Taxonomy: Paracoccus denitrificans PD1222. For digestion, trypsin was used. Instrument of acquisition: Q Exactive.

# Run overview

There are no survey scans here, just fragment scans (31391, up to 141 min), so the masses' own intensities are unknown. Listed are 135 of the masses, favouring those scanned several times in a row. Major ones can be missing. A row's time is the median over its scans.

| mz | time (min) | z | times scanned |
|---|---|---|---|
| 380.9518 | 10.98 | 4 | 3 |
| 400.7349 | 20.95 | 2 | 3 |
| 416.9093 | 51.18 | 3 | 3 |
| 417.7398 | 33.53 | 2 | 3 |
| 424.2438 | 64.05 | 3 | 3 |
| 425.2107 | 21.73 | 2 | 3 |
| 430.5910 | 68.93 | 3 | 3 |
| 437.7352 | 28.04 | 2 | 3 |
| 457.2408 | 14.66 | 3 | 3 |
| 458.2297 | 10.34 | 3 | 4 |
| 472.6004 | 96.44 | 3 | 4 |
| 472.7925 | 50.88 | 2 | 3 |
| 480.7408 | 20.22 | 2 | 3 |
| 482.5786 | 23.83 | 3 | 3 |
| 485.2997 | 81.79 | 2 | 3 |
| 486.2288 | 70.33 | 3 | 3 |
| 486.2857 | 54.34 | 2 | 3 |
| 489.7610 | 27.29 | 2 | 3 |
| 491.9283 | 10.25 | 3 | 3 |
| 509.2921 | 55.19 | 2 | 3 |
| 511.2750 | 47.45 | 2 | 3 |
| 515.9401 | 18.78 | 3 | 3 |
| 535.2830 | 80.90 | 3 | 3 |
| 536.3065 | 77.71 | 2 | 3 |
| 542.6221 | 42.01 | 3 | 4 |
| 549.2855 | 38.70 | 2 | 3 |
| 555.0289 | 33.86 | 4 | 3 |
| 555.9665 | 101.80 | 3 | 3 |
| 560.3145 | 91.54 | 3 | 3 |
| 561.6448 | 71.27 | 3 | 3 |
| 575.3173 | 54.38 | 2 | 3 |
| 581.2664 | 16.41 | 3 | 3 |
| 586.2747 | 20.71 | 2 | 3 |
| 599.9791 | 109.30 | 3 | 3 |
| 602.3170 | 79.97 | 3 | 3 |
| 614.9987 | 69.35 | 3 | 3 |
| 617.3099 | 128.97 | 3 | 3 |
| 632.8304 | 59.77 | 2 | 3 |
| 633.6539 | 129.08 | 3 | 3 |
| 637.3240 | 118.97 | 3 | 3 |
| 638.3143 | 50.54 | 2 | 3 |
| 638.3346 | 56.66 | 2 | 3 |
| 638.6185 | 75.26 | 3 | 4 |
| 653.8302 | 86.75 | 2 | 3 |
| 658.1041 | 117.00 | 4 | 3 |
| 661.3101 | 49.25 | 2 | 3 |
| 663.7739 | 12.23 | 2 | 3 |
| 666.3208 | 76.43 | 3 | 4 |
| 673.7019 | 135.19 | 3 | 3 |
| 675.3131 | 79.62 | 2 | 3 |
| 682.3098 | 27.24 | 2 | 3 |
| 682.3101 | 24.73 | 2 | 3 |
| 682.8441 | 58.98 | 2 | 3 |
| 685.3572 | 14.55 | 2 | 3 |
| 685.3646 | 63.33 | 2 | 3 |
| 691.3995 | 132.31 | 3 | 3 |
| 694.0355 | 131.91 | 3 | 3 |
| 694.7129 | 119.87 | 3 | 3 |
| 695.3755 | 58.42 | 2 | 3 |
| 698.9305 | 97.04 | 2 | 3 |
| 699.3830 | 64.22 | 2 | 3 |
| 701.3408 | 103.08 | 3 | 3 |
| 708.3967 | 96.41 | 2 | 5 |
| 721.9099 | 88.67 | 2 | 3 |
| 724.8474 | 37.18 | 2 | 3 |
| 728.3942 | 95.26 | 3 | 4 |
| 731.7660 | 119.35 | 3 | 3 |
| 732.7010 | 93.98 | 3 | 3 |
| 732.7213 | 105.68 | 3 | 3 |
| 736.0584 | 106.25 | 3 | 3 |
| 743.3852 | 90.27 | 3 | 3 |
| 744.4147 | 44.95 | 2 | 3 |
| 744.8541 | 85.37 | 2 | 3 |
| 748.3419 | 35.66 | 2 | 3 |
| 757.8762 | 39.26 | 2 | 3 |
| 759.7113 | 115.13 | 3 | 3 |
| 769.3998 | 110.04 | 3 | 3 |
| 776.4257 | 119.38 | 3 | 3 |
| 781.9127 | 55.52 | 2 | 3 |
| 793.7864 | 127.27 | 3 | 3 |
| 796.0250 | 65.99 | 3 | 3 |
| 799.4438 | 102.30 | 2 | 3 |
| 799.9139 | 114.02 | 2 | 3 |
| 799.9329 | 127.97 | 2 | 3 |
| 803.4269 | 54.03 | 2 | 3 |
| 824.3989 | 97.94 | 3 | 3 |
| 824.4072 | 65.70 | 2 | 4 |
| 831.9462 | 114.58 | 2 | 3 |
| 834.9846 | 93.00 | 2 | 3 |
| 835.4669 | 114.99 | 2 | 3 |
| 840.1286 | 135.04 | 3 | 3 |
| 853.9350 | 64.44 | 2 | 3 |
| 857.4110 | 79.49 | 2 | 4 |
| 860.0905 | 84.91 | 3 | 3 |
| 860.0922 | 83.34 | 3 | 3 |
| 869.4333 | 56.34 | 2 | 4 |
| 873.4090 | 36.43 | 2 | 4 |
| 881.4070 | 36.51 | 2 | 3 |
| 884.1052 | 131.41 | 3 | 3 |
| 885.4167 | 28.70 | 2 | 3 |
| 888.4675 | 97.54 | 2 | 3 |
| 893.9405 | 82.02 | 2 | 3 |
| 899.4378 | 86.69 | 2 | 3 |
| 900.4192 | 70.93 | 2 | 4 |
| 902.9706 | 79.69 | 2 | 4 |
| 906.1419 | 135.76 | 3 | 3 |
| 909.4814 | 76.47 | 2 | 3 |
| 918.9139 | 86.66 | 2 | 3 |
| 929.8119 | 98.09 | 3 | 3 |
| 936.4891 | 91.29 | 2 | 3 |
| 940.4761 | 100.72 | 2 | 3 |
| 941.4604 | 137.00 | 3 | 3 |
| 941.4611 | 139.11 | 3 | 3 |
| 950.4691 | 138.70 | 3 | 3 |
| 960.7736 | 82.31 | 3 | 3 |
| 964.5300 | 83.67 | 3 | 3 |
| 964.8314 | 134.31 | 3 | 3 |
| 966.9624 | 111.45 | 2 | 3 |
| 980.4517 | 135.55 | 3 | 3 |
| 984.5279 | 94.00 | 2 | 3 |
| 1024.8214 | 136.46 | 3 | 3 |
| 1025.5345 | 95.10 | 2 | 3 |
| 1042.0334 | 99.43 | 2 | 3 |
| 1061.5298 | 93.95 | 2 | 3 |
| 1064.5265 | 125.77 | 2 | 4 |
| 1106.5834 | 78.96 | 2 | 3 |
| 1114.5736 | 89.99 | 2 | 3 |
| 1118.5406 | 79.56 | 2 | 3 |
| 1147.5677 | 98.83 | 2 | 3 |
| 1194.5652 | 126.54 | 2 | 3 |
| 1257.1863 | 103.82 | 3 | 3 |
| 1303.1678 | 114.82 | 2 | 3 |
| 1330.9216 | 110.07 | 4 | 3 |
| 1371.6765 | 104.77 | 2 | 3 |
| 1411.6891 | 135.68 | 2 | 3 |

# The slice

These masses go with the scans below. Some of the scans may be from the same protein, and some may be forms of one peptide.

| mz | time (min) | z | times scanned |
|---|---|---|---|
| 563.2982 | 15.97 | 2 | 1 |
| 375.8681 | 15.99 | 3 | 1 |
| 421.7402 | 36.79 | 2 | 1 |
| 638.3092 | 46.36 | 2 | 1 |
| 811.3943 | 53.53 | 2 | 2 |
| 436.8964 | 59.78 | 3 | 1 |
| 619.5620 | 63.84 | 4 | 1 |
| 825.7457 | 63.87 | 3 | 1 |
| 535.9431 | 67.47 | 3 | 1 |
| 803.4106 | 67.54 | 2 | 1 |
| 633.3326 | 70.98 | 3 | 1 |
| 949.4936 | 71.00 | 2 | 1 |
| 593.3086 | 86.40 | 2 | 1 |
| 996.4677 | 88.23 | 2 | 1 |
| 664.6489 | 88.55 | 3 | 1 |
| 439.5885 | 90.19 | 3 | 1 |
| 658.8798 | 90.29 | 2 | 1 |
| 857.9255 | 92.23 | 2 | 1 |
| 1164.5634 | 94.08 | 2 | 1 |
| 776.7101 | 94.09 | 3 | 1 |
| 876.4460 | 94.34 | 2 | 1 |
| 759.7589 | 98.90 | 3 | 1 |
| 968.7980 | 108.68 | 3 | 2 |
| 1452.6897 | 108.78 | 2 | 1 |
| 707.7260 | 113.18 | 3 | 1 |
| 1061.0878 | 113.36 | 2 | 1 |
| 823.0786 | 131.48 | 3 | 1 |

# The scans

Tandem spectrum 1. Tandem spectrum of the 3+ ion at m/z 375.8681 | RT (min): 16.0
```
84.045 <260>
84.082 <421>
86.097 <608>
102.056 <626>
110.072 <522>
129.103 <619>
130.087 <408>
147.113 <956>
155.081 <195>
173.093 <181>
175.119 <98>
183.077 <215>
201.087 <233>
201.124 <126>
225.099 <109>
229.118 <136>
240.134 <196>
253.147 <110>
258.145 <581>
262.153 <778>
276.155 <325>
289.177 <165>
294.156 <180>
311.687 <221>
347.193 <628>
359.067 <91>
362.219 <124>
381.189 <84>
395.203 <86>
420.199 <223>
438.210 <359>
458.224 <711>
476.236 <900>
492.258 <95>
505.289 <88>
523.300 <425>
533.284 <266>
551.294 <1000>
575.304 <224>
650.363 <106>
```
Best match: GVHSGLVEAEK (very high, 99%)
Source protein: PhoH-like protein (Pden_3692, A1B8B5)
Fragment annotation: 147.113 [y(1)], 276.155 [y(2)], 347.193 [y(3)], 476.236 [y(4)], 575.304 [y(5)], 294.156 [b(3)], 381.189 [b(4)], 438.210 [b(5)], 551.294 [b(6)], 650.363 [b(7)], 130.087 [y(1)-NH3], 258.145 [y(2)-H2O], 458.224 [y(4)-H2O], 420.199 [b(5)-H2O], 533.284 [b(6)-H2O], 129.103 [a(2)], 523.300 [a(6)], 173.093 [EA-CO internal], 183.077 [EA-H2O internal], 201.087 [EA internal], 201.124 [VE-CO internal], 225.099 [HS internal], 229.118 [VE internal], 395.203 [HSGL internal], 84.045 [E-H2O immonium], 84.082 [K-NH3 immonium], 86.097 [L/I immonium], 102.056 [E immonium], 110.072 [H immonium]

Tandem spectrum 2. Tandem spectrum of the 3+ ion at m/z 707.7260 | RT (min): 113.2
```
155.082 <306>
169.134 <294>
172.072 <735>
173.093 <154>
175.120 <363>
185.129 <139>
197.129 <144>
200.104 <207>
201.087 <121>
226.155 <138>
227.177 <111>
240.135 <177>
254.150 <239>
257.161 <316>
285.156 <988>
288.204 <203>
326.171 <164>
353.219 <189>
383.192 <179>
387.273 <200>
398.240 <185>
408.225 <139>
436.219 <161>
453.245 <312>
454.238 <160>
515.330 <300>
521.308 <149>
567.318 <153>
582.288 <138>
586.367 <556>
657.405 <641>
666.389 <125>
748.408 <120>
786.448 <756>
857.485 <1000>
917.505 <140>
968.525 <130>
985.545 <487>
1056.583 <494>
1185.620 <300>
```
Best match: GNLLSVVGPVEAQAEAAQVLR (very high, 99%)
Source protein: PhoH-like protein (Pden_3692, A1B8B5)
Fragment annotation: 175.120 [y(1)], 288.204 [y(2)], 387.273 [y(3)], 515.330 [y(4)], 586.367 [y(5)], 657.405 [y(6)], 786.448 [y(7)], 857.485 [y(8)], 985.545 [y(9)], 1056.583 [y(10)], 1185.620 [y(11)], 172.072 [b(2)], 285.156 [b(3)], 398.240 [b(4)], 968.525 [y(9)-NH3], 567.318 [b(6)-NH3], 666.389 [b(7)-NH3], 257.161 [a(3)], 155.082 [GP internal], 169.134 [PV-CO internal], 173.093 [EA-CO internal], 197.129 [PV internal], 200.104 [AQ internal], 201.087 [EA internal], 227.177 [LL internal], 254.150 [VGP internal], 326.171 [PVE internal], 353.219 [VVGP internal], 383.192 [GPVE internal]

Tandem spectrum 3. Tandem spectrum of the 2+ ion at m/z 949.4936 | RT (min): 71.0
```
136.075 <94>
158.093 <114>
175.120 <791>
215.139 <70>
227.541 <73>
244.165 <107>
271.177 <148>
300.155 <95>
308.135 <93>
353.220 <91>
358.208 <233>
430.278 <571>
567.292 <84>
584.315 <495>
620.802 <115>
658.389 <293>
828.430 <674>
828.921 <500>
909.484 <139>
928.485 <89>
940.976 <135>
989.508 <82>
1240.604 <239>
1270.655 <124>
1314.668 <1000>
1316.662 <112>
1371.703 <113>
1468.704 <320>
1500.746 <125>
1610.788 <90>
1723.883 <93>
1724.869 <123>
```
Best match: LEQGRPVEMAEVEAALR (high, 90%)
Source protein: PhoH-like protein (Pden_3692, A1B8B5)
Fragment annotation: 175.120 [y(1)], 430.278 [y(4)], 658.389 [y(6)], 989.508 [y(9)], 1314.668 [y(12)], 828.430 [y(15) 2+], 584.315 [b(5)], 909.484 [b(8)], 1240.604 [b(11)], 620.802 [b(11) 2+], 1468.704 [b(13)], 1610.788 [b(15)], 1723.883 [b(16)], 158.093 [y(1)-NH3], 271.177 [y(2)-NH3], 567.292 [b(5)-NH3], 215.139 [a(2)], 940.976 [precursor-NH3 2+]
Likely also present: EIGVETGGSNVQWAINPK/2 at m/z 949.98, with 244.165 [y(2)], 300.155 [b(3)], 358.208 [y(3)], 1270.655 [y(12)], 1371.703 [y(13)], 1500.746 [y(14)]

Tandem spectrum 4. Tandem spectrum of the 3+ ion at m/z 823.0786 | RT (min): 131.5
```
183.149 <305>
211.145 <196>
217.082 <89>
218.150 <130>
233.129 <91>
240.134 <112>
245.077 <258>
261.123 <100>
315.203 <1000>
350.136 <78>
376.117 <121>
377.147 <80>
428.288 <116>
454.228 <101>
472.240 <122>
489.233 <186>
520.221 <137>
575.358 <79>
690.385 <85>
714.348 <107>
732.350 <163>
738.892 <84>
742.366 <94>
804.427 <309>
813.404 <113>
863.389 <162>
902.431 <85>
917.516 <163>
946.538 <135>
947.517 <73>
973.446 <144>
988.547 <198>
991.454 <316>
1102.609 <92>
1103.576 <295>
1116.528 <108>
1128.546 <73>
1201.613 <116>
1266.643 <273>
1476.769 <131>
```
Best match: EKVDPYMQPLYDALNDFLPAK (very high, 99%)
Source protein: PhoH-like protein (Pden_3692, A1B8B5)
Fragment annotation: 218.150 [y(2)], 315.203 [y(3)], 428.288 [y(4)], 575.358 [y(5)], 690.385 [y(6)], 804.427 [y(7)], 917.516 [y(8)], 988.547 [y(9)], 1103.576 [y(10)], 1266.643 [y(11)], 1476.769 [y(13)], 738.892 [y(13) 2+], 472.240 [b(4)], 732.350 [b(6)], 863.389 [b(7)], 991.454 [b(8)], 240.134 [b(2)-H2O], 454.228 [b(4)-H2O], 714.348 [b(6)-H2O], 973.446 [b(8)-H2O], 1116.528 [b(19)-H2O 2+], 183.149 [PL-CO internal], 211.145 [PL internal], 233.129 [PY-CO internal], 261.123 [PY internal], 350.136 [YDA internal], 377.147 [NDF internal], 489.233 [PLYD internal], 520.221 [PYMQ internal]

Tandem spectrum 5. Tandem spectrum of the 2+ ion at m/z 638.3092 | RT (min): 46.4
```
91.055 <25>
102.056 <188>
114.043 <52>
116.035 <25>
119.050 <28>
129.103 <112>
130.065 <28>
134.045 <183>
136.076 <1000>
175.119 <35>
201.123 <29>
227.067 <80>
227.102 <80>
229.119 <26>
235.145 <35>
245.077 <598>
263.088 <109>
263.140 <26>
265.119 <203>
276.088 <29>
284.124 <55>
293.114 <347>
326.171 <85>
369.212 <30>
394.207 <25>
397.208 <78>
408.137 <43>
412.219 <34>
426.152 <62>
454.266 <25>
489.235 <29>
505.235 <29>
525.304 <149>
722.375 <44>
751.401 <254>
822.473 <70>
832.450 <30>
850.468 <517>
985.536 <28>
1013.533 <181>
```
Best match: KPADLPEVYED (very high, 99%)
Source protein: Pyridoxal-5'-phosphate-dependent enzyme, beta subunit (Pden_3861, A1B8T3)
Fragment annotation: 134.045 [y(1)], 263.088 [y(2)], 426.152 [y(3)], 412.219 [b(4)], 525.304 [b(5)], 751.401 [b(7)], 850.468 [b(8)], 1013.533 [b(9)], 116.035 [y(1)-H2O], 245.077 [y(2)-H2O], 408.137 [y(3)-H2O], 394.207 [b(4)-H2O], 832.450 [b(8)-H2O], 822.473 [a(8)], 985.536 [a(9)], 201.123 [DL-CO internal], 227.102 [PE internal], 229.119 [DL internal], 235.145 [VY-CO internal], 263.140 [VY internal], 265.119 [YE-CO internal], 284.124 [PAD internal], 293.114 [YE internal], 326.171 [DLP internal], 397.208 [PADL internal], 489.235 [PEVY internal], 102.056 [E immonium], 136.076 [Y immonium]

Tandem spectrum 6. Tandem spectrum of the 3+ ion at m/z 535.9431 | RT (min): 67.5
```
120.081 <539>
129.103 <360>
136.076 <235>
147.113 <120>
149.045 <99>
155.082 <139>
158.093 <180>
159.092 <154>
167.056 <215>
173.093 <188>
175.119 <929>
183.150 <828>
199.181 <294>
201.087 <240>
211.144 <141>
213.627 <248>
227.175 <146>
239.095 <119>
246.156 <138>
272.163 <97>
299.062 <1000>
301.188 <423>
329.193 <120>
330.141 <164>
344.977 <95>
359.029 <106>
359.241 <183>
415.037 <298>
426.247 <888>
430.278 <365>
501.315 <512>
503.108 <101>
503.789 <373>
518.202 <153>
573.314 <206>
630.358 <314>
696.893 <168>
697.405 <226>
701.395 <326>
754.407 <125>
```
Best match: IIEAYDAEAEAALAR (very high, 99%)
Source protein: PhoH-like protein (Pden_3692, A1B8B5)
Fragment annotation: 175.119 [y(1)], 246.156 [y(2)], 359.241 [y(3)], 430.278 [y(4)], 501.315 [y(5)], 630.358 [y(6)], 701.395 [y(7)], 227.175 [b(2)], 158.093 [y(1)-NH3], 199.181 [a(2)], 136.076 [Y immonium]

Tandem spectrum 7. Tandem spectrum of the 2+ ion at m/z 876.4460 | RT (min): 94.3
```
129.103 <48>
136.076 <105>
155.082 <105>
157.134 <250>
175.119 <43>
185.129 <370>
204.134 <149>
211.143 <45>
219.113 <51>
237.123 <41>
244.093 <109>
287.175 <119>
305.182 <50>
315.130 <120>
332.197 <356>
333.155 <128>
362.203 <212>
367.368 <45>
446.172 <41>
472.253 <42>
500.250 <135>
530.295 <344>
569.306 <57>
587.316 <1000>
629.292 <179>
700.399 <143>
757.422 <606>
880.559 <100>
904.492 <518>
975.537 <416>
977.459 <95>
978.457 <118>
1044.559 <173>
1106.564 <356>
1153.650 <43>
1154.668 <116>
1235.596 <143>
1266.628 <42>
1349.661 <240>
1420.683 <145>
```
Best match: ALFANEMAFGIGPAGTGK (very high, 99%)
Source protein: PhoH-like protein (Pden_3692, A1B8B5)
Fragment annotation: 204.134 [y(2)], 305.182 [y(3)], 362.203 [y(4)], 530.295 [y(6)], 587.316 [y(7)], 700.399 [y(8)], 757.422 [y(9)], 904.492 [y(10)], 975.537 [y(11)], 1106.564 [y(12)], 1235.596 [y(13)], 1349.661 [y(14)], 1420.683 [y(15)], 185.129 [b(2)], 332.197 [b(3)], 129.103 [y(1)-H2O], 287.175 [y(3)-H2O], 569.306 [y(7)-H2O], 500.250 [b(5)-NH3], 629.292 [b(6)-NH3], 977.459 [b(9)-H2O], 157.134 [a(2)], 155.082 [GP internal], 219.113 [FA internal], 244.093 [NE internal], 315.130 [ANE internal], 333.155 [FAN internal], 446.172 [ANEM internal]

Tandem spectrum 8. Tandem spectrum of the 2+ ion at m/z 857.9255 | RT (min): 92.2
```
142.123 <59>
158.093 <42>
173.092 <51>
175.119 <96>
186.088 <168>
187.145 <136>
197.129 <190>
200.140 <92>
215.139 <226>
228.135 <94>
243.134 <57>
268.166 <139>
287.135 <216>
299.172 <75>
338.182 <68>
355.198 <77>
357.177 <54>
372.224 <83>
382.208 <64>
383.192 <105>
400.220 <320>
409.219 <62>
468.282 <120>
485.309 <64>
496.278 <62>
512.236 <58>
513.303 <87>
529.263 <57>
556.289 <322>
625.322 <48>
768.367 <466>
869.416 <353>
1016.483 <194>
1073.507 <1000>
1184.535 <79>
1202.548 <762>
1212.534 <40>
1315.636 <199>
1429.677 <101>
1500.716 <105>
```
Best match: ITANLEGFTPDFAYR (very high, 99%)
Source protein: Pyridoxal-5'-phosphate-dependent enzyme, beta subunit (Pden_3861, A1B8T3)
Fragment annotation: 175.119 [y(1)], 338.182 [y(2)], 409.219 [y(3)], 556.289 [y(4)], 768.367 [y(6)], 869.416 [y(7)], 1016.483 [y(8)], 1073.507 [y(9)], 1202.548 [y(10)], 1315.636 [y(11)], 1429.677 [y(12)], 1500.716 [y(13)], 215.139 [b(2)], 400.220 [b(4)], 513.303 [b(5)], 158.093 [y(1)-NH3], 1184.535 [y(10)-H2O], 197.129 [b(2)-H2O], 268.166 [b(3)-H2O], 382.208 [b(4)-H2O], 383.192 [b(4)-NH3], 496.278 [b(5)-NH3], 625.322 [b(6)-NH3], 187.145 [a(2)], 372.224 [a(4)], 485.309 [a(5)], 173.092 [TA internal], 186.088 [AN internal], 200.140 [NL-CO internal], 228.135 [NL internal], 243.134 [LE internal], 287.135 [TAN internal], 299.172 [ANL internal], 357.177 [NLE internal]

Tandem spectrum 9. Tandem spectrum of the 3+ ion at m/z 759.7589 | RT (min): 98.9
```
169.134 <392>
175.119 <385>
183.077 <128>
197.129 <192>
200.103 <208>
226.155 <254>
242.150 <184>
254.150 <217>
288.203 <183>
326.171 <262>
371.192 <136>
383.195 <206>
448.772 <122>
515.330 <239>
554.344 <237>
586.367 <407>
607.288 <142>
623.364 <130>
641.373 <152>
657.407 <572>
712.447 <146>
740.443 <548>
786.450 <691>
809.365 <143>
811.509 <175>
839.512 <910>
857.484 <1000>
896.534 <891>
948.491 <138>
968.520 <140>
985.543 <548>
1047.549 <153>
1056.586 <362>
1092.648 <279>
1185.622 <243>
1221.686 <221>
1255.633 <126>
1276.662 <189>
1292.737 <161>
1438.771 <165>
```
Relative to scan 2, this peptide measures about 156.10 Da heavier. Shared peaks include that scan's y(4), y(5), y(6), y(7), y(8), y(9), y(10) and y(11). Shifted by that mass: scan 2's b(4) to 554.344 (b(5) here).
Best match: RGNLLSVVGPVEAQAEAAQVLR (very high, 99%)
Source protein: PhoH-like protein (Pden_3692, A1B8B5)
Fragment annotation: 175.119 [y(1)], 288.203 [y(2)], 515.330 [y(4)], 586.367 [y(5)], 657.407 [y(6)], 786.450 [y(7)], 857.484 [y(8)], 985.543 [y(9)], 1056.586 [y(10)], 1185.622 [y(11)], 1438.771 [y(14)], 554.344 [b(5)], 641.373 [b(6)], 740.443 [b(7)], 839.512 [b(8)], 896.534 [b(9)], 448.772 [b(9) 2+], 1092.648 [b(11)], 1221.686 [b(12)], 1292.737 [b(13)], 968.520 [y(9)-NH3], 623.364 [b(6)-H2O], 712.447 [a(7)], 169.134 [PV-CO internal], 197.129 [PV internal], 200.103 [AQ internal], 254.150 [VGP internal], 326.171 [PVE internal], 383.195 [GPVE internal]

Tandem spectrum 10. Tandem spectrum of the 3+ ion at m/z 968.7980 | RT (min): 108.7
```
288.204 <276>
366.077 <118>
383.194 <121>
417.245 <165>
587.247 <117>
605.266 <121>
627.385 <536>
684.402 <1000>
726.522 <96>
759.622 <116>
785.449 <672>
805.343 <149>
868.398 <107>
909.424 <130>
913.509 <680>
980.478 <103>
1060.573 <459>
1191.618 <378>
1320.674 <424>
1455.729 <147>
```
Best match: MGSETVAEGPSPAEQLEMFQTGPIELR (high, 90%)
Source protein: PhoH-like protein (Pden_3692, A1B8B5)
Fragment annotation: 288.204 [y(2)], 417.245 [y(3)], 627.385 [y(5)], 684.402 [y(6)], 785.449 [y(7)], 913.509 [y(8)], 1060.573 [y(9)], 1191.618 [y(10)], 1320.674 [y(11)], 605.266 [b(6)], 805.343 [b(8)], 587.247 [b(6)-H2O]

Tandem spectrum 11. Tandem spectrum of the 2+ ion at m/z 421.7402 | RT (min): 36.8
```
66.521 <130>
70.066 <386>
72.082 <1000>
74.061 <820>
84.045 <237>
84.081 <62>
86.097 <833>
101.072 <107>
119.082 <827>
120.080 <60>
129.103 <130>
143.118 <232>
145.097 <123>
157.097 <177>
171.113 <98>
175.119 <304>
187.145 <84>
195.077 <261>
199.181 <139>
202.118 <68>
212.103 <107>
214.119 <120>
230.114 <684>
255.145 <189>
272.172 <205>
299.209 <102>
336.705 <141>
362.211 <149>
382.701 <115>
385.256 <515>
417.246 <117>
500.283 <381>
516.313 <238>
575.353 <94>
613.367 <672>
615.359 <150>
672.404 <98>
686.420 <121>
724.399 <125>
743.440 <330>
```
Best match: TQIDLPR (very high, 99%)
Source protein: PhoH-like protein (Pden_3692, A1B8B5)
Fragment annotation: 175.119 [y(1)], 272.172 [y(2)], 385.256 [y(3)], 500.283 [y(4)], 613.367 [y(5)], 230.114 [b(2)], 255.145 [y(2)-NH3], 724.399 [y(6)-NH3], 362.211 [y(6)-H2O 2+], 212.103 [b(2)-H2O], 74.061 [a(1)], 202.118 [a(2)], 70.066 [P immonium], 84.045 [Q-NH3 immonium], 86.097 [L/I immonium], 101.072 [Q immonium]
Likely also present: VGGIVIER/2 at m/z 421.76, with 157.097 [b(2)], 214.119 [b(3)], 417.246 [y(3)], 516.313 [y(4)], 686.420 [y(6)], 743.440 [y(7)]

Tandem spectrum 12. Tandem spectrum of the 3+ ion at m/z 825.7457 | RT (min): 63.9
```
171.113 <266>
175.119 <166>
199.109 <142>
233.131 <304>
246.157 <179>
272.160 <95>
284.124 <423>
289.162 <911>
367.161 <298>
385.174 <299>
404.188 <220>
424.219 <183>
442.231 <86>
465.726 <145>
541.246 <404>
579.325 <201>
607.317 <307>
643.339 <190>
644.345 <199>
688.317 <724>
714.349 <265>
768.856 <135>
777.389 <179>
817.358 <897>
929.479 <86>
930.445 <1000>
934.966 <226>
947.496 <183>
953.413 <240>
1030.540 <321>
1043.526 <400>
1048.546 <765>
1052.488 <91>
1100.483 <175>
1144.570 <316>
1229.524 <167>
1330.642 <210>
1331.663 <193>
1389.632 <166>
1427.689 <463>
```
Best match: GLTPTHPATATPGETLLEFHDNR (very high, 99%)
Source protein: PhoH-like protein (Pden_3692, A1B8B5)
Fragment annotation: 175.119 [y(1)], 289.162 [y(2)], 404.188 [y(3)], 541.246 [y(4)], 688.317 [y(5)], 817.358 [y(6)], 930.445 [y(7)], 465.726 [y(7) 2+], 1043.526 [y(8)], 1144.570 [y(9)], 1330.642 [y(11)], 1427.689 [y(12)], 714.349 [y(12) 2+], 934.966 [y(17) 2+], 171.113 [b(2)], 272.160 [b(3)], 607.317 [b(6)], 947.496 [b(10)], 1048.546 [b(11)], 1331.663 [b(14)], 929.479 [b(10)-H2O], 1030.540 [b(11)-H2O], 579.325 [a(6)], 199.109 [TP internal], 284.124 [PGE internal], 385.174 [TPGE internal], 442.231 [PATAT internal]

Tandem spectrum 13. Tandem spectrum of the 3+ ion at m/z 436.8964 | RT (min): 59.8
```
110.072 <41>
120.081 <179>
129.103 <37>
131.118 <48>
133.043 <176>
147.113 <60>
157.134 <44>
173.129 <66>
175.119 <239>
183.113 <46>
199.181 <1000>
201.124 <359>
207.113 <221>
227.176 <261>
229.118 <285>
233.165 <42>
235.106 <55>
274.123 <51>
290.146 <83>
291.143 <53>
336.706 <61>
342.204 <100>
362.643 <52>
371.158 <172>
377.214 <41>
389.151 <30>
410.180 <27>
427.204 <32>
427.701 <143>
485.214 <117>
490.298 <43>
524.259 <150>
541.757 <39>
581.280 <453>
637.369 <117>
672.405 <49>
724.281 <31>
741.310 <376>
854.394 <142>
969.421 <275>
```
Best match: LLIDLC[+57.0215]GPHDR (very high, 99%)
Source protein: PhoH-like protein (Pden_3692, A1B8B5)
Fragment annotation: 175.119 [y(1)], 290.146 [y(2)], 427.204 [y(3)], 524.259 [y(4)], 581.280 [y(5)], 291.143 [y(5) 2+], 741.310 [y(6)], 371.158 [y(6) 2+], 854.394 [y(7)], 427.701 [y(7) 2+], 969.421 [y(8)], 485.214 [y(8) 2+], 541.757 [y(9) 2+], 227.176 [b(2)], 410.180 [y(3)-NH3], 724.281 [y(6)-NH3], 362.643 [y(6)-NH3 2+], 199.181 [a(2)], 201.124 [ID-CO internal], 229.118 [ID internal], 274.123 [LC[+57.0215] internal], 342.204 [LID internal], 389.151 [DLC[+57.0215] internal], 110.072 [H immonium], 133.043 [C(cam) immonium]

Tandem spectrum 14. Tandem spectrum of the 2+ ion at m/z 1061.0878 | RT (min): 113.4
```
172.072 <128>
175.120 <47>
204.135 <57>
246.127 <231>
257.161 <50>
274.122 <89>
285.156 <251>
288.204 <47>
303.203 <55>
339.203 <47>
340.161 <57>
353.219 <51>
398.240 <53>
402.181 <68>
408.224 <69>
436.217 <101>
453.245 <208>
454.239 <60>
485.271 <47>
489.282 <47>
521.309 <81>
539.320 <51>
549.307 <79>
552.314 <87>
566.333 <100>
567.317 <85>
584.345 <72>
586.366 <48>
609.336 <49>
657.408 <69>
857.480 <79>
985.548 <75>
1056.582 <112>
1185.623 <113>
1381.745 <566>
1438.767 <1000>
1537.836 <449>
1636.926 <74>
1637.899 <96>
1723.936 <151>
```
Same neutral mass as scan 2, in a different charge state and at about the same time. Shared peaks include scan 2's y(1), y(2), y(5), y(6), y(8), y(9), y(10) and y(11).
Best match: GNLLSVVGPVEAQAEAAQVLR (very high, 99%)
Source protein: PhoH-like protein (Pden_3692, A1B8B5)
Fragment annotation: 175.120 [y(1)], 288.204 [y(2)], 586.366 [y(5)], 657.408 [y(6)], 857.480 [y(8)], 985.548 [y(9)], 1056.582 [y(10)], 1185.623 [y(11)], 1381.745 [y(13)], 1438.767 [y(14)], 1537.836 [y(15)], 1723.936 [y(17)], 172.072 [b(2)], 285.156 [b(3)], 398.240 [b(4)], 485.271 [b(5)], 584.345 [b(6)], 566.333 [b(6)-H2O], 567.317 [b(6)-NH3], 257.161 [a(3)], 353.219 [VVGP internal]

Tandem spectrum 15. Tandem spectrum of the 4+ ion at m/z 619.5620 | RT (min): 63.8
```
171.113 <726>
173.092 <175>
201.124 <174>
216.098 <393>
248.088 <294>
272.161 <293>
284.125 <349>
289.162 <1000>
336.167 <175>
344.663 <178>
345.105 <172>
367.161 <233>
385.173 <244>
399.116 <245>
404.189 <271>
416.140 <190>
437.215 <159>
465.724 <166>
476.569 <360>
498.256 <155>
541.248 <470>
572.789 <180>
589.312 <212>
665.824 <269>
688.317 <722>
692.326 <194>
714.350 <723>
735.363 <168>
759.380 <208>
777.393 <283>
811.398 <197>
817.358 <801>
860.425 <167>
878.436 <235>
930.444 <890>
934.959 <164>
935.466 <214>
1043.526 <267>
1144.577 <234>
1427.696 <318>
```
Same neutral mass as scan 12, at another charge and at about the same time. Recurring here: scan 12's y(6), y(7), y(7) 2+, y(8), y(9), y(12), y(12) 2+ and y(17) 2+.
Best match: GLTPTHPATATPGETLLEFHDNR (very high, 99%)
Source protein: PhoH-like protein (Pden_3692, A1B8B5)
Fragment annotation: 289.162 [y(2)], 404.189 [y(3)], 541.248 [y(4)], 688.317 [y(5)], 344.663 [y(5) 2+], 817.358 [y(6)], 930.444 [y(7)], 465.724 [y(7) 2+], 1043.526 [y(8)], 1144.577 [y(9)], 572.789 [y(9) 2+], 665.824 [y(11) 2+], 1427.696 [y(12)], 714.350 [y(12) 2+], 476.569 [y(12) 3+], 934.959 [y(17) 2+], 735.363 [y(20) 3+], 171.113 [b(2)], 272.161 [b(3)], 589.312 [b(6)-H2O], 173.092 [AT internal], 284.125 [PGE internal], 336.167 [PTH internal], 385.173 [TPGE internal], 437.215 [TPTH internal], 498.256 [PGETL internal], 935.466 [y(17) 2+ isotope]

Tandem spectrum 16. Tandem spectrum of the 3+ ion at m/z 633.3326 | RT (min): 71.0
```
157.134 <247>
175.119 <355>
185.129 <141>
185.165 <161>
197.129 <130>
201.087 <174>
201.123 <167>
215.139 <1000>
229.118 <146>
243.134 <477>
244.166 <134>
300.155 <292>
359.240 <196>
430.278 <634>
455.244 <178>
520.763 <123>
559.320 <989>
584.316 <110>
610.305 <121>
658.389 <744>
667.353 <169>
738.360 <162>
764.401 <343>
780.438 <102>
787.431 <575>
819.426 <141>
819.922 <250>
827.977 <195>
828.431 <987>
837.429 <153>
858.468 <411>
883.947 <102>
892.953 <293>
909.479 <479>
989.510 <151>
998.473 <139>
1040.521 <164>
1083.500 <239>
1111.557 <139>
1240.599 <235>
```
Same neutral mass as scan 3, at another charge and at about the same time. The peaks in common include that scan's b(5), b(8), b(11), y(1), y(4), y(6), y(9) and y(15) 2+.
Best match: LEQGRPVEMAEVEAALR (very high, 99%)
Source protein: PhoH-like protein (Pden_3692, A1B8B5)
Fragment annotation: 175.119 [y(1)], 359.240 [y(3)], 430.278 [y(4)], 559.320 [y(5)], 658.389 [y(6)], 787.431 [y(7)], 858.468 [y(8)], 989.510 [y(9)], 764.401 [y(14) 2+], 828.431 [y(15) 2+], 892.953 [y(16) 2+], 243.134 [b(2)], 584.316 [b(5)], 780.438 [b(7)], 909.479 [b(8)], 455.244 [b(8) 2+], 1040.521 [b(9)], 520.763 [b(9) 2+], 1111.557 [b(10)], 1240.599 [b(11)], 819.426 [y(15)-H2O 2+], 819.922 [y(15)-NH3 2+], 883.947 [y(16)-H2O 2+], 215.139 [a(2)], 197.129 [PV internal], 201.087 [AE internal], 201.123 [VE-CO internal], 229.118 [VE internal]
Likely also present: ALDMVQMGQFK/2 at m/z 634.31, with 185.129 [b(2)], 300.155 [b(3)], 610.305 [y(5)], 738.360 [y(6)], 837.429 [y(7)], 1083.500 [y(9)]

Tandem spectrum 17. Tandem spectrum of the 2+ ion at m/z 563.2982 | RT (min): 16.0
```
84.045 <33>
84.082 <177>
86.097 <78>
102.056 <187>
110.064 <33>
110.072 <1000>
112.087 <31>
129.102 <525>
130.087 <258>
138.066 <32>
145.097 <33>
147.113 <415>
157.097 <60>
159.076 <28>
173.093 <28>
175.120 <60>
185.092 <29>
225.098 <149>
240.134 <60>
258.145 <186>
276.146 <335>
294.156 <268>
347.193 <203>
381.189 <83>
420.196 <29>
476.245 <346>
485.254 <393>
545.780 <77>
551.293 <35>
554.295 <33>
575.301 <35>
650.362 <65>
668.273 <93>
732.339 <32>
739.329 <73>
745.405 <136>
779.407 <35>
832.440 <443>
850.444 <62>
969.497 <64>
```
Same neutral mass as scan 1, at another charge and at about the same time. Recurring here: that scan's b(3), b(4), b(6), b(7), y(1), y(3) and y(5).
Best match: GVHSGLVEAEK (very high, 99%)
Source protein: PhoH-like protein (Pden_3692, A1B8B5)
Fragment annotation: 147.113 [y(1)], 347.193 [y(3)], 575.301 [y(5)], 745.405 [y(7)], 832.440 [y(8)], 969.497 [y(9)], 485.254 [y(9) 2+], 157.097 [b(2)], 294.156 [b(3)], 381.189 [b(4)], 551.293 [b(6)], 276.146 [b(6) 2+], 650.362 [b(7)], 779.407 [b(8)], 850.444 [b(9)], 130.087 [y(1)-NH3], 258.145 [y(2)-H2O], 420.196 [b(5)-H2O], 129.102 [a(2)], 554.295 [precursor-H2O 2+], 225.098 [HS internal], 84.045 [E-H2O immonium], 84.082 [K-NH3 immonium], 86.097 [L/I immonium], 102.056 [E immonium], 110.072 [H immonium]

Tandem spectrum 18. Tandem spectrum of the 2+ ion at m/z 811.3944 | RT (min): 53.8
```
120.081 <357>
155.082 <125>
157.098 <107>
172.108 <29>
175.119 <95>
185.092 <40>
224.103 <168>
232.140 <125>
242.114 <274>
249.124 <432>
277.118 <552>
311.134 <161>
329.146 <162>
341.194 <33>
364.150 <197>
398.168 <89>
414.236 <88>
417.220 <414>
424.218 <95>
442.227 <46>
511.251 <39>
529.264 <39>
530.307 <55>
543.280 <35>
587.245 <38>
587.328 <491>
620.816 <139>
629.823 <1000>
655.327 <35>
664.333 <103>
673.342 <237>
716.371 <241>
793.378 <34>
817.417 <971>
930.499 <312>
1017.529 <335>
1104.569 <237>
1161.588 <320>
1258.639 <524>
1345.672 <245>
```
Best match: FESPGSSITEGIGQGR (very high, 99%)
Source protein: Pyridoxal-5'-phosphate-dependent enzyme, beta subunit (Pden_3861, A1B8T3)
Fragment annotation: 175.119 [y(1)], 232.140 [y(2)], 417.220 [y(4)], 530.307 [y(5)], 587.328 [y(6)], 716.371 [y(7)], 817.417 [y(8)], 930.499 [y(9)], 1017.529 [y(10)], 1104.569 [y(11)], 1161.588 [y(12)], 1258.639 [y(13)], 629.823 [y(13) 2+], 1345.672 [y(14)], 673.342 [y(14) 2+], 277.118 [b(2)], 364.150 [b(3)], 620.816 [y(13)-H2O 2+], 664.333 [y(14)-H2O 2+], 587.245 [b(6)-H2O], 249.124 [a(2)], 155.082 [PG internal], 157.098 [SP-CO internal], 185.092 [SP internal], 224.103 [SPG-H2O internal], 242.114 [SPG internal], 329.146 [SPGS internal], 442.227 [PGSSI internal], 543.280 [PGSSIT internal], 120.081 [F immonium]

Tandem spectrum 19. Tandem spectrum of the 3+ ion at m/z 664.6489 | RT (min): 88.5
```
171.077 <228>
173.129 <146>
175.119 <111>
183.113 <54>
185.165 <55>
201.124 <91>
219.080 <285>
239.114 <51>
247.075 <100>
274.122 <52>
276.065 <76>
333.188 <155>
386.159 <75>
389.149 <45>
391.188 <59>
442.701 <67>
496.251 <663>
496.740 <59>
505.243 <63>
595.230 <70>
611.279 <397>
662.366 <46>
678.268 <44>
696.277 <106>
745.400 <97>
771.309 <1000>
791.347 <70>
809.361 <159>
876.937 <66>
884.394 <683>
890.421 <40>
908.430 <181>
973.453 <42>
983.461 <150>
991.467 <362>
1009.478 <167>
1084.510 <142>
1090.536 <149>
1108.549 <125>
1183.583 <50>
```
Best match: DMGPGHTIVTVLC[+57.0215]DYGTR (very high, 99%)
Source protein: Pyridoxal-5'-phosphate-dependent enzyme, beta subunit (Pden_3861, A1B8T3)
Fragment annotation: 175.119 [y(1)], 333.188 [y(3)], 496.251 [y(4)], 611.279 [y(5)], 771.309 [y(6)], 386.159 [y(6) 2+], 884.394 [y(7)], 442.701 [y(7) 2+], 983.461 [y(8)], 1084.510 [y(9)], 1183.583 [y(10)], 247.075 [b(2)], 595.230 [b(6)], 696.277 [b(7)], 809.361 [b(8)], 908.430 [b(9)], 1009.478 [b(10)], 505.243 [b(10) 2+], 1108.549 [b(11)], 678.268 [b(7)-H2O], 791.347 [b(8)-H2O], 890.421 [b(9)-H2O], 991.467 [b(10)-H2O], 1090.536 [b(11)-H2O], 219.080 [a(2)], 173.129 [VT-CO internal], 183.113 [VT-H2O internal], 201.124 [VT internal], 239.114 [HT internal], 274.122 [LC[+57.0215] internal], 276.065 [C[+57.0215]D internal], 389.149 [LC[+57.0215]D internal]

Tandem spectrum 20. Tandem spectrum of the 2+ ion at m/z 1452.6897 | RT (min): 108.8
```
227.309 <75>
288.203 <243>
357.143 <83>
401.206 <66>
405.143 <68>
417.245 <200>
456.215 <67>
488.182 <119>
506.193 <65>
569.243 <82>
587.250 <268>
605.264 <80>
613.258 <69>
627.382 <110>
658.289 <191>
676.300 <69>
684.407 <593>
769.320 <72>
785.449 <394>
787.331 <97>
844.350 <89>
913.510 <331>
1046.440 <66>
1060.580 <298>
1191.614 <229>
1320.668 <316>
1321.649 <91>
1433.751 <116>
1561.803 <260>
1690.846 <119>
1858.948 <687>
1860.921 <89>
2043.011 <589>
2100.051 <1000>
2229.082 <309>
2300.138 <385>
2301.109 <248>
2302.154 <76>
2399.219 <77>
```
The same neutral mass as scan 10, in a different charge state and at about the same time. Shared peaks include that scan's y(3), y(5), y(6), y(7), y(8), y(9), y(10) and y(11).
Best match: MGSETVAEGPSPAEQLEMFQTGPIELR (very high, 99%)
Source protein: PhoH-like protein (Pden_3692, A1B8B5)
Fragment annotation: 288.203 [y(2)], 417.245 [y(3)], 627.382 [y(5)], 684.407 [y(6)], 785.449 [y(7)], 913.510 [y(8)], 1060.580 [y(9)], 1191.614 [y(10)], 1320.668 [y(11)], 1433.751 [y(12)], 1561.803 [y(13)], 1690.846 [y(14)], 1858.948 [y(16)], 2043.011 [y(18)], 2100.051 [y(19)], 2229.082 [y(20)], 2300.138 [y(21)], 2399.219 [y(22)], 405.143 [b(4)], 506.193 [b(5)], 605.264 [b(6)], 676.300 [b(7)], 1046.440 [b(11)], 488.182 [b(5)-H2O], 587.250 [b(6)-H2O], 658.289 [b(7)-H2O], 787.331 [b(8)-H2O], 844.350 [b(9)-H2O], 401.206 [ETVA internal]

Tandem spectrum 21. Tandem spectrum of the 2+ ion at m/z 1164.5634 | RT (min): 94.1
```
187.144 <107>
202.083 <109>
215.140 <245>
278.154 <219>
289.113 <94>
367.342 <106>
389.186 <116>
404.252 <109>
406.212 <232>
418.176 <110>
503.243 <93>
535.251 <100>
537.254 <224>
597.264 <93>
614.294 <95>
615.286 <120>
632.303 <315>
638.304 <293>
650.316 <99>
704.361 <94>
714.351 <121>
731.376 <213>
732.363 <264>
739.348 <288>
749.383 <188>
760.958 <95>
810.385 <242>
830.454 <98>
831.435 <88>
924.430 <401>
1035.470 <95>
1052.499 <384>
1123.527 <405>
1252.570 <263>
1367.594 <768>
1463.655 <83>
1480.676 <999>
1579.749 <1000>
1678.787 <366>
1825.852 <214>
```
Best match: TLSNSFVVLDEAQNATTMQMK (very high, 99%)
Source protein: PhoH-like protein (Pden_3692, A1B8B5)
Fragment annotation: 278.154 [y(2)], 406.212 [y(3)], 537.254 [y(4)], 638.304 [y(5)], 739.348 [y(6)], 810.385 [y(7)], 924.430 [y(8)], 1052.499 [y(9)], 1123.527 [y(10)], 1252.570 [y(11)], 1367.594 [y(12)], 1480.676 [y(13)], 1579.749 [y(14)], 215.140 [b(2)], 503.243 [b(5)], 650.316 [b(6)], 749.383 [b(7)], 389.186 [y(3)-NH3], 1035.470 [y(9)-NH3], 1463.655 [y(13)-NH3], 632.303 [b(6)-H2O], 731.376 [b(7)-H2O], 732.363 [b(7)-NH3], 831.435 [b(8)-NH3], 187.144 [a(2)], 202.083 [SN internal], 289.113 [SNS internal]

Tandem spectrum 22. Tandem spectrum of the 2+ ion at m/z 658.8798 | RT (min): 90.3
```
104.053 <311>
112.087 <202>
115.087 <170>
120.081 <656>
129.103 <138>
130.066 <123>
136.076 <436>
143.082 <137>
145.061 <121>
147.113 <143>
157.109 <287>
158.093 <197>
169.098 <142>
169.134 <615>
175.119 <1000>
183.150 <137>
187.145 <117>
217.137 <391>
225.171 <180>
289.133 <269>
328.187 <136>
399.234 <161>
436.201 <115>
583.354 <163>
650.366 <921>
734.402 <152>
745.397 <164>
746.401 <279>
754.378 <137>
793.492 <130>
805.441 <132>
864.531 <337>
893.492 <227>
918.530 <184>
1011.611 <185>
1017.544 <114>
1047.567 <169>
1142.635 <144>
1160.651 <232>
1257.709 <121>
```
Best match: RIEIAPLAFMR (very high, 99%)
Source protein: PhoH-like protein (Pden_3692, A1B8B5)
Fragment annotation: 175.119 [y(1)], 734.402 [y(6)], 805.441 [y(7)], 918.530 [y(8)], 1047.567 [y(9)], 1160.651 [y(10)], 399.234 [b(3)], 583.354 [b(5)], 793.492 [b(7)], 864.531 [b(8)], 1142.635 [b(10)], 157.109 [y(1)-H2O], 158.093 [y(1)-NH3], 289.133 [y(2)-NH3], 436.201 [y(3)-NH3], 650.366 [precursor-NH3 2+], 169.098 [AP internal], 104.053 [M immonium], 112.087 [R-NH3 immonium], 120.081 [F immonium]

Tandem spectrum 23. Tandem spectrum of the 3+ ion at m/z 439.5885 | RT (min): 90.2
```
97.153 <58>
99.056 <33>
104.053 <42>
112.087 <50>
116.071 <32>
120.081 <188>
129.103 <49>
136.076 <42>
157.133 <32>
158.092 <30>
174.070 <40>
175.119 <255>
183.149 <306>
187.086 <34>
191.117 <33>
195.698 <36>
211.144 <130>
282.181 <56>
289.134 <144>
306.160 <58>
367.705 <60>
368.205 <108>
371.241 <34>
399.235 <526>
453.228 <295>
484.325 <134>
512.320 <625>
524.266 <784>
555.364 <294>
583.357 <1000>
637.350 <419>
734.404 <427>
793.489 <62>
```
Same neutral mass as scan 22, in a different charge state and at about the same time. Recurring here: scan 22's b(3), b(5), b(7), y(1) and y(6).
Best match: RIEIAPLAFMR (very high, 99%)
Source protein: PhoH-like protein (Pden_3692, A1B8B5)
Fragment annotation: 175.119 [y(1)], 306.160 [y(2)], 453.228 [y(3)], 524.266 [y(4)], 637.350 [y(5)], 734.404 [y(6)], 367.705 [y(6) 2+], 399.235 [b(3)], 512.320 [b(4)], 583.357 [b(5)], 793.489 [b(7)], 158.092 [y(1)-NH3], 289.134 [y(2)-NH3], 191.117 [b(3)-H2O 2+], 371.241 [a(3)], 484.325 [a(4)], 555.364 [a(5)], 183.149 [PL-CO internal], 211.144 [PL internal], 282.181 [IAP internal], 104.053 [M immonium], 112.087 [R-NH3 immonium], 120.081 [F immonium]

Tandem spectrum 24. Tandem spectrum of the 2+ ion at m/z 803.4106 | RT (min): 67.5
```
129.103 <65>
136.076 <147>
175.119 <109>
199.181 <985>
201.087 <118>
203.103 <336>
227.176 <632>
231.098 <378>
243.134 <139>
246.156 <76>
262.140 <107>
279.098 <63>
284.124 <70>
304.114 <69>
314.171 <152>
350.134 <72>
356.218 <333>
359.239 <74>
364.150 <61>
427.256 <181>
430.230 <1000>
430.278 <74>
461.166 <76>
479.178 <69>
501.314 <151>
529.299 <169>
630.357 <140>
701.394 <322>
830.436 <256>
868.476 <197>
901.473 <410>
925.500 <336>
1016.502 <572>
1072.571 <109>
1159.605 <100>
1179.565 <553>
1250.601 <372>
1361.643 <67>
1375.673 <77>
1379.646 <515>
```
Same neutral mass as scan 6, in a different charge state and at about the same time. The peaks in common include scan 6's b(2), y(1), y(2), y(3), y(4), y(5), y(6) and y(7).
Best match: IIEAYDAEAEAALAR (very high, 99%)
Source protein: PhoH-like protein (Pden_3692, A1B8B5)
Fragment annotation: 175.119 [y(1)], 246.156 [y(2)], 359.239 [y(3)], 430.278 [y(4)], 501.314 [y(5)], 630.357 [y(6)], 701.394 [y(7)], 830.436 [y(8)], 901.473 [y(9)], 1016.502 [y(10)], 1179.565 [y(11)], 1250.601 [y(12)], 1379.646 [y(13)], 227.176 [b(2)], 356.218 [b(3)], 427.256 [b(4)], 1361.643 [y(13)-H2O], 199.181 [a(2)], 201.087 [EA internal], 243.134 [IE internal], 279.098 [YD internal], 314.171 [IEA internal], 350.134 [AYD internal], 364.150 [EAY internal], 479.178 [EAYD internal], 136.076 [Y immonium]

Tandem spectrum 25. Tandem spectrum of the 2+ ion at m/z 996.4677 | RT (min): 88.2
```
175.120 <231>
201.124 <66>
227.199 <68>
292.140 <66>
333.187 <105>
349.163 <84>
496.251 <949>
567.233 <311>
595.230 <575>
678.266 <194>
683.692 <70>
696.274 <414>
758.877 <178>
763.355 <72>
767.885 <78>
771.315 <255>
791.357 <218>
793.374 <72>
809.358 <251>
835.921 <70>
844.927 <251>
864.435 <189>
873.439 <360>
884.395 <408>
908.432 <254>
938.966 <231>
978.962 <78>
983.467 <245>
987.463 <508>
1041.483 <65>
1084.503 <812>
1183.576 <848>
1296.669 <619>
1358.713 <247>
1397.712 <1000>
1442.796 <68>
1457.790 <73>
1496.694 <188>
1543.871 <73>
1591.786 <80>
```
Same neutral mass as scan 19, at another charge and at about the same time. The peaks in common include that scan's y(1), y(3), y(4), y(6), y(7), y(8), y(9) and y(10).
Best match: DMGPGHTIVTVLC[+57.0215]DYGTR (very high, 99%)
Source protein: Pyridoxal-5'-phosphate-dependent enzyme, beta subunit (Pden_3861, A1B8T3)
Fragment annotation: 175.120 [y(1)], 333.187 [y(3)], 496.251 [y(4)], 771.315 [y(6)], 884.395 [y(7)], 983.467 [y(8)], 1084.503 [y(9)], 1183.576 [y(10)], 1296.669 [y(11)], 1397.712 [y(12)], 767.885 [y(13) 2+], 1591.786 [y(14)], 844.927 [y(15) 2+], 873.439 [y(16) 2+], 938.966 [y(17) 2+], 595.230 [b(6)], 696.274 [b(7)], 809.358 [b(8)], 908.432 [b(9)], 1496.694 [b(14)], 758.877 [y(13)-H2O 2+], 835.921 [y(15)-H2O 2+], 864.435 [y(16)-H2O 2+], 678.266 [b(7)-H2O], 791.357 [b(8)-H2O], 567.233 [a(6)], 987.463 [precursor-H2O 2+], 201.124 [VT internal], 292.140 [PGH internal], 349.163 [GPGH internal]

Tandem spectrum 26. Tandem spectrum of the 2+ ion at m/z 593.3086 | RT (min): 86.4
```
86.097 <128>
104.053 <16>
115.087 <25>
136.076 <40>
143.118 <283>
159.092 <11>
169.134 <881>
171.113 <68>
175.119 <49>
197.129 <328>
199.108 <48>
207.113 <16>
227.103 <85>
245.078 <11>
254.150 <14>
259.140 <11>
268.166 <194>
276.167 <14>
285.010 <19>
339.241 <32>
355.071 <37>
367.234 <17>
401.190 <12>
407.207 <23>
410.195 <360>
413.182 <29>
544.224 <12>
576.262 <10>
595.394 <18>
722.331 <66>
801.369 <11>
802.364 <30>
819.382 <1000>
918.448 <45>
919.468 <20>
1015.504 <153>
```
Best match: GLPVPEWMTR (very high, 99%)
Source protein: Pyridoxal-5'-phosphate-dependent enzyme, beta subunit (Pden_3861, A1B8T3)
Fragment annotation: 175.119 [y(1)], 276.167 [y(2)], 407.207 [y(3)], 722.331 [y(5)], 819.382 [y(6)], 410.195 [y(6) 2+], 918.448 [y(7)], 1015.504 [y(8)], 171.113 [b(2)], 268.166 [b(3)], 367.234 [b(4)], 259.140 [y(2)-NH3], 576.262 [y(4)-NH3], 801.369 [y(6)-H2O], 401.190 [y(6)-H2O 2+], 143.118 [a(2)], 339.241 [a(4)], 169.134 [PV-CO internal], 197.129 [PV internal], 199.108 [PE-CO internal], 227.103 [PE internal], 413.182 [PEW internal], 544.224 [PEWM internal], 86.097 [L/I immonium], 104.053 [M immonium], 159.092 [W immonium]

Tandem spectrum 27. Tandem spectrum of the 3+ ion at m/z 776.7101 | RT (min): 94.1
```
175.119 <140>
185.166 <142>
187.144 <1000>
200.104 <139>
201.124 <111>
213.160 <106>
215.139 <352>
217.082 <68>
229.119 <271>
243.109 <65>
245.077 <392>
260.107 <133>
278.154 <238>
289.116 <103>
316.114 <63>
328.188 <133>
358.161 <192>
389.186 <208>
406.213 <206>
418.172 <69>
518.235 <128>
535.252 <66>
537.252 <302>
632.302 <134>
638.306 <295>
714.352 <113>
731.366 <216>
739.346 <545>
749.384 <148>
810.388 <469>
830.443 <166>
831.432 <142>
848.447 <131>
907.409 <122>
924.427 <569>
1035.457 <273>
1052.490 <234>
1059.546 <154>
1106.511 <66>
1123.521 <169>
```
Same neutral mass as scan 21, at another charge and at about the same time. Shared peaks include scan 21's y(3), y(4), y(5), y(6), y(7), y(8), y(9) and y(10).
Best match: TLSNSFVVLDEAQNATTMQMK (very high, 99%)
Source protein: PhoH-like protein (Pden_3692, A1B8B5)
Fragment annotation: 278.154 [y(2)], 406.213 [y(3)], 537.252 [y(4)], 638.306 [y(5)], 739.346 [y(6)], 810.388 [y(7)], 924.427 [y(8)], 1052.490 [y(9)], 1123.521 [y(10)], 215.139 [b(2)], 749.384 [b(7)], 848.447 [b(8)], 389.186 [y(3)-NH3], 907.409 [y(8)-NH3], 1035.457 [y(9)-NH3], 518.235 [y(9)-NH3 2+], 1106.511 [y(10)-NH3], 632.302 [b(6)-H2O], 731.366 [b(7)-H2O], 830.443 [b(8)-H2O], 831.432 [b(8)-NH3], 1059.546 [b(10)-NH3], 187.144 [a(2)], 185.166 [VL-CO internal], 200.104 [AQ internal], 201.124 [LS internal], 213.160 [VL internal], 217.082 [DE-CO internal], 229.119 [LD internal], 243.109 [QN internal], 245.077 [DE internal], 260.107 [MQ internal], 289.116 [SNS internal], 316.114 [DEA internal], 328.188 [VLD internal], 358.161 [LDE internal]

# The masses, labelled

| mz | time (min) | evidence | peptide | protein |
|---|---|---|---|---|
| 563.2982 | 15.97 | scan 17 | GVHSGLVEAEK | PhoH-like protein (A1B8B5) |
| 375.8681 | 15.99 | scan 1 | GVHSGLVEAEK | PhoH-like protein (A1B8B5) |
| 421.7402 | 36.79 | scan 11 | TQIDLPR | PhoH-like protein (A1B8B5) |
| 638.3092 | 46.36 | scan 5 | KPADLPEVYED | Pyridoxal-5'-phosphate-dependent enzyme, beta subunit (A1B8T3) |
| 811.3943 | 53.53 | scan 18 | FESPGSSITEGIGQGR | Pyridoxal-5'-phosphate-dependent enzyme, beta subunit (A1B8T3) |
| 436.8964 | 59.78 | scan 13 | LLIDLC[+57.0215]GPHDR | PhoH-like protein (A1B8B5) |
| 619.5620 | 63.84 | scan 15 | GLTPTHPATATPGETLLEFHDNR | PhoH-like protein (A1B8B5) |
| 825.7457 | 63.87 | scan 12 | GLTPTHPATATPGETLLEFHDNR | PhoH-like protein (A1B8B5) |
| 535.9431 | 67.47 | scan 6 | IIEAYDAEAEAALAR | PhoH-like protein (A1B8B5) |
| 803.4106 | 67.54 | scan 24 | IIEAYDAEAEAALAR | PhoH-like protein (A1B8B5) |
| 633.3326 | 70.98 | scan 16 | LEQGRPVEMAEVEAALR | PhoH-like protein (A1B8B5) |
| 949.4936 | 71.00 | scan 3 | LEQGRPVEMAEVEAALR | PhoH-like protein (A1B8B5) |
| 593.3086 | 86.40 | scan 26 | GLPVPEWMTR | Pyridoxal-5'-phosphate-dependent enzyme, beta subunit (A1B8T3) |
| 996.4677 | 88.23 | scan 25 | DMGPGHTIVTVLC[+57.0215]DYGTR | Pyridoxal-5'-phosphate-dependent enzyme, beta subunit (A1B8T3) |
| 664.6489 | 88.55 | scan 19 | DMGPGHTIVTVLC[+57.0215]DYGTR | Pyridoxal-5'-phosphate-dependent enzyme, beta subunit (A1B8T3) |
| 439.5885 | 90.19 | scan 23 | RIEIAPLAFMR | PhoH-like protein (A1B8B5) |
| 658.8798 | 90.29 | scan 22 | RIEIAPLAFMR | PhoH-like protein (A1B8B5) |
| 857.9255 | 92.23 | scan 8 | ITANLEGFTPDFAYR | Pyridoxal-5'-phosphate-dependent enzyme, beta subunit (A1B8T3) |
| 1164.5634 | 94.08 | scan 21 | TLSNSFVVLDEAQNATTMQMK | PhoH-like protein (A1B8B5) |
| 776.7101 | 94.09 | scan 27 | TLSNSFVVLDEAQNATTMQMK | PhoH-like protein (A1B8B5) |
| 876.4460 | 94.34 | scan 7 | ALFANEMAFGIGPAGTGK | PhoH-like protein (A1B8B5) |
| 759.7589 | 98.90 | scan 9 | RGNLLSVVGPVEAQAEAAQVLR | PhoH-like protein (A1B8B5) |
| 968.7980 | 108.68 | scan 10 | MGSETVAEGPSPAEQLEMFQTGPIELR | PhoH-like protein (A1B8B5) |
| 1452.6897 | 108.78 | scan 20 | MGSETVAEGPSPAEQLEMFQTGPIELR | PhoH-like protein (A1B8B5) |
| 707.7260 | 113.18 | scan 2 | GNLLSVVGPVEAQAEAAQVLR | PhoH-like protein (A1B8B5) |
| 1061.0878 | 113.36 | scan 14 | GNLLSVVGPVEAQAEAAQVLR | PhoH-like protein (A1B8B5) |
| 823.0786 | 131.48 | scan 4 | EKVDPYMQPLYDALNDFLPAK | PhoH-like protein (A1B8B5) |

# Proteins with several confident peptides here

- Scans 1, 2, 3, 4, 6, 7, 9, 10, 11, 12, 13, 14, 15, 16, 17, 20, 21, 22, 23, 24 and 27: 13 peptides of PhoH-like protein (Pden_3692, A1B8B5). These scans cover residues 2-35, 51-72, 78-121, 140-157, 199-219, 229-239, 242-262, 281-298 and 325-339 of its 375 residues.
- Scans 5, 8, 18, 19, 25 and 26: 5 peptides of Pyridoxal-5'-phosphate-dependent enzyme, beta subunit (Pden_3861, A1B8T3). These scans cover residues 223-253, 291-308 and 323-343 of its 343 residues.